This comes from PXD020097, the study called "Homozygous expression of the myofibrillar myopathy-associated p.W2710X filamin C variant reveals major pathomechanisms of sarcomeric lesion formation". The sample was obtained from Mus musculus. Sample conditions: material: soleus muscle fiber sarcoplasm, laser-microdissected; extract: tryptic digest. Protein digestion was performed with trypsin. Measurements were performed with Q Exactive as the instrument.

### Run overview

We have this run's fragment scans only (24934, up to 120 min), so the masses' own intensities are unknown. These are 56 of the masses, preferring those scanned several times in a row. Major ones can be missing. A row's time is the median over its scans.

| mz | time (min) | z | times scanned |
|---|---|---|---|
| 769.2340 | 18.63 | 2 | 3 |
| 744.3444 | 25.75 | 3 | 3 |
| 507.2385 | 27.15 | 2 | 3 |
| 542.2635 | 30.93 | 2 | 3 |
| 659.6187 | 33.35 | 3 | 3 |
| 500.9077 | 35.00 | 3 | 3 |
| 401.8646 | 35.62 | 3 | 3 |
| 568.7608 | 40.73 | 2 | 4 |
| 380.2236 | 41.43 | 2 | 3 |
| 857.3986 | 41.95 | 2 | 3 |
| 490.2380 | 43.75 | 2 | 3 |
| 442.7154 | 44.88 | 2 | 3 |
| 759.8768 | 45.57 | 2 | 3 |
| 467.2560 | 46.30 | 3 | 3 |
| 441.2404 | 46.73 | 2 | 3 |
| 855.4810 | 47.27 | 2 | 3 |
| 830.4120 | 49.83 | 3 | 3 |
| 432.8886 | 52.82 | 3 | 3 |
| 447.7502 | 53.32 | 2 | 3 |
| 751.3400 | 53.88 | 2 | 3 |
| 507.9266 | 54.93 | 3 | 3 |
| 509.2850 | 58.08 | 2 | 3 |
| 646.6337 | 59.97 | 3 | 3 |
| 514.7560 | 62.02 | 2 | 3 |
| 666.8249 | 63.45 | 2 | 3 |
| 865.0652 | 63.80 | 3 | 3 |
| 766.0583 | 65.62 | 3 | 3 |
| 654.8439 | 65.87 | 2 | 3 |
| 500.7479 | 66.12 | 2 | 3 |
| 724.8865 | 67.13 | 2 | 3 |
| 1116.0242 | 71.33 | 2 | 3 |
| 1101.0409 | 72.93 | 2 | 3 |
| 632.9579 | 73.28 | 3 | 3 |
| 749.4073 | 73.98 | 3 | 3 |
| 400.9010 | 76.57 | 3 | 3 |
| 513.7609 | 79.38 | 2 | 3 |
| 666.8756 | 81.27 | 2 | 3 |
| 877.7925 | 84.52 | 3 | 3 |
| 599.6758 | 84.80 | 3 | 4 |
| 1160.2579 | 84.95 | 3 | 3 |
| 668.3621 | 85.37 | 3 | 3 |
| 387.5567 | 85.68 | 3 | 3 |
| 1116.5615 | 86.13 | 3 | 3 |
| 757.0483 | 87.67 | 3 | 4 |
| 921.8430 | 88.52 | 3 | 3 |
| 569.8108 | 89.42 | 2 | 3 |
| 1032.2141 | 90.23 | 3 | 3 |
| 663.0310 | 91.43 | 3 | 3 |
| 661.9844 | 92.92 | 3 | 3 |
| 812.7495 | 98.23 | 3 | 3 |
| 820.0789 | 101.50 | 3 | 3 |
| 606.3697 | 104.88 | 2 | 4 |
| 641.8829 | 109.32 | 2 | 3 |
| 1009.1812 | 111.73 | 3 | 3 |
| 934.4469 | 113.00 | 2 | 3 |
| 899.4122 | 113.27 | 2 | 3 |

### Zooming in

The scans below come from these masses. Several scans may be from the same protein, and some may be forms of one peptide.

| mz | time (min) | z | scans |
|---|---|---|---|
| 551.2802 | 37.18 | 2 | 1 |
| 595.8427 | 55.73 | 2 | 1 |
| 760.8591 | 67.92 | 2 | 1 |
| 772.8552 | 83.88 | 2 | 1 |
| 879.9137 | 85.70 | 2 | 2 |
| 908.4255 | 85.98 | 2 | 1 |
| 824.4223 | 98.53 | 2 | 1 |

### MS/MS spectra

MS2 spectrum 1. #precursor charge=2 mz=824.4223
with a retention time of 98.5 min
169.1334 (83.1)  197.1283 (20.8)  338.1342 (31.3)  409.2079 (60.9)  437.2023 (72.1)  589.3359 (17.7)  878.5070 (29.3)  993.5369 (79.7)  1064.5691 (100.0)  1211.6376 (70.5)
Peptide: [-17.0265]-QEPVFADTNLYVLR, probability 90%
Protein: Histone-lysine N-methyltransferase Smyd1 (Smyd1, P97443)
Peaks accounted for: 169.1334 -> internal PV-CO; 197.1283 -> internal PV; 338.1342 -> b3; 409.2079 -> a4; 437.2023 -> b4; 878.5070 -> y7; 993.5369 -> y8; 1064.5691 -> y9; 1211.6376 -> y10

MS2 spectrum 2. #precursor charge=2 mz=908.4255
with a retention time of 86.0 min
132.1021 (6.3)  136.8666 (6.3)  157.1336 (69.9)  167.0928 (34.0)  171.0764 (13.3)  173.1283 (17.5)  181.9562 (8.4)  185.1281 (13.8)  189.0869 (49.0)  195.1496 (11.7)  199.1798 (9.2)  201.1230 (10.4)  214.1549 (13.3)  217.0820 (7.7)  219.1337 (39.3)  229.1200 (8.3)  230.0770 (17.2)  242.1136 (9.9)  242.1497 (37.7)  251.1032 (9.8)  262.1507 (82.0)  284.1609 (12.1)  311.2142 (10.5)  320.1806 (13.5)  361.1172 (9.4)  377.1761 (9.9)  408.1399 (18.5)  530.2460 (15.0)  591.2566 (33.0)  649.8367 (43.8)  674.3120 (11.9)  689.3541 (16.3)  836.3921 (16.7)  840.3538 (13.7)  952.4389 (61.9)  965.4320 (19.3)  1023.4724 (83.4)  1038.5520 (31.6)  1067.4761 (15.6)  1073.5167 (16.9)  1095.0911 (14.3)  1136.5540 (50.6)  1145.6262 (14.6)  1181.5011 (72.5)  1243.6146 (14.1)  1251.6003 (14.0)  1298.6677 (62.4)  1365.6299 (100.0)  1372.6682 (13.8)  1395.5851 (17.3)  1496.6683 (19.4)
Peptide: AISEELDH[+57.0215]ALNDMTSI, probability 60%; AISEELD[+57.0215]HALNDMTSI, probability 10%
Protein: Tropomyosin alpha-1 chain (Tpm1, P58771), if the peptide is right
Peaks accounted for, assuming the first: 132.1021 -> y1; 157.1336 -> a2; 185.1281 -> b2; 201.1230 -> y2-H2O; 219.1337 -> y2; 320.1806 -> y3; 361.1172 -> internal NDM; 530.2460 -> b5; 674.3120 -> b12-H2O 2+; 952.4389 -> b8; 1023.4724 -> b9; 1136.5540 -> b10; 1365.6299 -> b12; 1496.6683 -> b13

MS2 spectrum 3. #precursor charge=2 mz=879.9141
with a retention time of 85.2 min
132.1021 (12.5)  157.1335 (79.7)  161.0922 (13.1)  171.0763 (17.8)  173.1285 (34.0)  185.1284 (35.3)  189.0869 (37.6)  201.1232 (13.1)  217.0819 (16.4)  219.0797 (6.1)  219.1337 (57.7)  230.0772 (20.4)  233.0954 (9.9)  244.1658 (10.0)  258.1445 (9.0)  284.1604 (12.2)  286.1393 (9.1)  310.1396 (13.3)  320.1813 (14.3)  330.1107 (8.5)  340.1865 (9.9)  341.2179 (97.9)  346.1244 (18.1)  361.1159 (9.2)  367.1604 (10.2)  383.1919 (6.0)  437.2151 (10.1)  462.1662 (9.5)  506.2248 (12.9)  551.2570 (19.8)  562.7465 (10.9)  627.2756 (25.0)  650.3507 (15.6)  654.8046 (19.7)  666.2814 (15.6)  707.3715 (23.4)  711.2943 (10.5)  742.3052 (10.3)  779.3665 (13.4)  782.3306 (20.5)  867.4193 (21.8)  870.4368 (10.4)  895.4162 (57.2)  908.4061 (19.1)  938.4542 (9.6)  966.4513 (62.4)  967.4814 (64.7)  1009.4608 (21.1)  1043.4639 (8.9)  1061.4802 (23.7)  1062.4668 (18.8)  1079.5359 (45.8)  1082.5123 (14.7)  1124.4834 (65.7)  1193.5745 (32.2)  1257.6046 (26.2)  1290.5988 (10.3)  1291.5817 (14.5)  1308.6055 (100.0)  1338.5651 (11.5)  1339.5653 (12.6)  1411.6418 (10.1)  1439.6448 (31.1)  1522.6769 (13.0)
Peptide: AISEELDHALNDMTSI, probability 99%
Protein: Tropomyosin alpha-1 chain (Tpm1, P58771)
Peaks accounted for: 132.1021 -> y1; 157.1335 -> a2; 161.0922 -> internal TS-CO; 171.0763 -> internal TS-H2O; 185.1284 -> b2; 189.0869 -> internal TS; 201.1232 -> y2-H2O; 217.0819 -> internal SE; 219.1337 -> y2; 230.0772 -> internal ND; 233.0954 -> internal MT; 244.1658 -> a3; 320.1813 -> y3; 346.1244 -> internal SEE; 361.1159 -> internal NDM; 383.1919 -> b4-H2O; 437.2151 -> internal LDHA; 462.1662 -> internal NDMT; 654.8046 -> b12 2+; 867.4193 -> a8; 895.4162 -> b8; 938.4542 -> a9; 966.4513 -> b9; 1079.5359 -> b10; 1193.5745 -> b11; 1290.5988 -> b12-H2O; 1291.5817 -> b12-NH3; 1308.6055 -> b12; 1411.6418 -> a13; 1439.6448 -> b13; 1522.6769 -> b14-H2O

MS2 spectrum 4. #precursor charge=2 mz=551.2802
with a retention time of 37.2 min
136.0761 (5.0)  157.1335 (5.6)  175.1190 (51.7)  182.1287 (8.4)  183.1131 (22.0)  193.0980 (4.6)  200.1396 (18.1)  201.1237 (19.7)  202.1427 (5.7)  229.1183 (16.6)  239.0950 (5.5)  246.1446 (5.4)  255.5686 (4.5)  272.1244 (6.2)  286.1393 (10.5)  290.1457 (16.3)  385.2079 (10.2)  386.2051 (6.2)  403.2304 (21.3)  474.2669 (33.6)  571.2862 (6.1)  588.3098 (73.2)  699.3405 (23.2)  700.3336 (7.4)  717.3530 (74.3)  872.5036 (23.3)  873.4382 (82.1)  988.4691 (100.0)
Peptide: LDK[+27.9949]ENAIDR, probability 45%; LDK[+27.9949]ENALDR, probability 45%
Protein: Tropomyosin alpha-1 chain (Tpm1, P58771) (or a close relative)
Peaks accounted for, assuming the first: 175.1190 -> y1; 201.1237 -> a2; 229.1183 -> b2; 272.1244 -> internal DK[+27.9949]; 286.1393 -> internal K[+27.9949]E; 290.1457 -> y2; 385.2079 -> b3; 386.2051 -> y3-NH3; 403.2304 -> y3; 474.2669 -> y4; 571.2862 -> y5-NH3; 588.3098 -> y5; 717.3530 -> y6; 873.4382 -> y7; 988.4691 -> y8

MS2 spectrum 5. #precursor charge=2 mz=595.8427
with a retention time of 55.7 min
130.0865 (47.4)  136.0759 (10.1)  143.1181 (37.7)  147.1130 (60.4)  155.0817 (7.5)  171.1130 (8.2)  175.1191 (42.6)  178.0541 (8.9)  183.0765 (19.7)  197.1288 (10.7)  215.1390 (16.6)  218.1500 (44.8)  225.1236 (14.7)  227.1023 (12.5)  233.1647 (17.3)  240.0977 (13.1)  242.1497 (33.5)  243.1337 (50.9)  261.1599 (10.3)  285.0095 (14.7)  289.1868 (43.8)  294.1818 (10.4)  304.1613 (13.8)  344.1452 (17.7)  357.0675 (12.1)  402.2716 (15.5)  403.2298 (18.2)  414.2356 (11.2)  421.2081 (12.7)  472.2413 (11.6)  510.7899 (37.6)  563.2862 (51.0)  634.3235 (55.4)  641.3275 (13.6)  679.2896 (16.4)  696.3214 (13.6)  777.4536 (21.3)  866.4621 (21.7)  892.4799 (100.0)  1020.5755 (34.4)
Peptide: GLKDDLFLAAK, probability 99%
Protein: Histone-lysine N-methyltransferase Smyd1 (Smyd1, P97443)
Peaks accounted for: 130.0865 -> y1-NH3; 143.1181 -> a2; 147.1130 -> y1; 171.1130 -> b2; 218.1500 -> y2; 233.1647 -> internal LF-CO; 261.1599 -> internal LF; 289.1868 -> y3; 344.1452 -> internal DDL; 402.2716 -> y4; 414.2356 -> b4; 472.2413 -> internal LKDD; 510.7899 -> y9 2+; 777.4536 -> y7; 892.4799 -> y8; 1020.5755 -> y9

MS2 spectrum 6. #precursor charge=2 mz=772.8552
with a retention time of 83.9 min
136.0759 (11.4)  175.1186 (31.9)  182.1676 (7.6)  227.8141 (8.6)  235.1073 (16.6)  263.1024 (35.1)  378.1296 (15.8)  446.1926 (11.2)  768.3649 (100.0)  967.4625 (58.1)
Peptide: DFDSLAQPSFFDR, probability 90%
Protein: Collagen alpha-2(VI) chain (Col6a2, Q02788)
Peaks accounted for: 175.1186 -> y1; 235.1073 -> a2; 263.1024 -> b2; 378.1296 -> b3; 768.3649 -> y6; 967.4625 -> y8

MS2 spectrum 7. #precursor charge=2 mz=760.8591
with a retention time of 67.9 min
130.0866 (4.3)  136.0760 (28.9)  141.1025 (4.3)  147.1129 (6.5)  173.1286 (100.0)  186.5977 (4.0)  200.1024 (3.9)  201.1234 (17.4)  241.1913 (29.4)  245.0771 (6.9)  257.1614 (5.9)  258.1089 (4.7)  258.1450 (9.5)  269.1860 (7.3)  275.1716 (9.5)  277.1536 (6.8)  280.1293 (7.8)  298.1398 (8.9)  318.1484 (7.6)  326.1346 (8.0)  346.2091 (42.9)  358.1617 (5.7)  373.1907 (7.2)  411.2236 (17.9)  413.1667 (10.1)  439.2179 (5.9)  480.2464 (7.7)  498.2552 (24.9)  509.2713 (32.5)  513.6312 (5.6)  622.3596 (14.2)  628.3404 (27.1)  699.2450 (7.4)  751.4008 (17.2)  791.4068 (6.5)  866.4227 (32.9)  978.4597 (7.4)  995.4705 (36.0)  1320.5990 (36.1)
Peptide: SID[-18.0106]DLEDELYAQK, probability 85%; SIDD[-18.0106]LEDELYAQK, probability 5%
Protein: Tropomyosin alpha-1 chain (Tpm1, P58771)
Peaks accounted for, assuming the first: 130.0866 -> y1-NH3; 136.0760 -> immonium Y; 147.1129 -> y1; 173.1286 -> a2; 200.1024 -> internal AQ; 201.1234 -> b2; 245.0771 -> internal ED; 257.1614 -> y2-H2O; 258.1450 -> y2-NH3; 275.1716 -> y2; 277.1536 -> internal LY; 280.1293 -> b3-H2O; 298.1398 -> b3; 326.1346 -> internal ID[-18.0106]D; 346.2091 -> y3; 358.1617 -> internal DLE; 413.1667 -> b4; 439.2179 -> internal ID[-18.0106]DL; 509.2713 -> y4; 622.3596 -> y5; 751.4008 -> y6; 866.4227 -> y7; 995.4705 -> y8; 1320.5990 -> y11

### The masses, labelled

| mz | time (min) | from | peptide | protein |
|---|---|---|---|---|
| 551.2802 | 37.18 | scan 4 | LDK[+27.9949]ENAIDR (I or L uncertain) | Tpm1 (or a close relative) |
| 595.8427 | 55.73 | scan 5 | GLKDDLFLAAK | Smyd1 |
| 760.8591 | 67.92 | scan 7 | SID[-18.0106]DLEDELYAQK (site uncertain) | Tpm1 |
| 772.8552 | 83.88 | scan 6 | DFDSLAQPSFFDR | Col6a2 |
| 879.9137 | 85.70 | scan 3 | AISEELDHALNDMTSI | Tpm1 |
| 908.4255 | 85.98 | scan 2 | AISEELDH[+57.0215]ALNDMTSI (uncertain) | Tpm1, if the peptide is right |
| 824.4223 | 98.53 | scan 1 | [-17.0265]-QEPVFADTNLYVLR | Smyd1 |

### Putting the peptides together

- Scans 1 and 5: 2 peptides of Histone-lysine N-methyltransferase Smyd1 (Smyd1, P97443). These scans cover residues 282-292 and 339-352 of its 490 residues.
- Scans 3, 4 and 7: 3 peptides of Tropomyosin alpha-1 chain (Tpm1, P58771). These scans cover residues 13-21, 252-264 and 269-284 of its 284 residues. 1 of the peptides could also come from a close relative. Scan 2 may belong here too.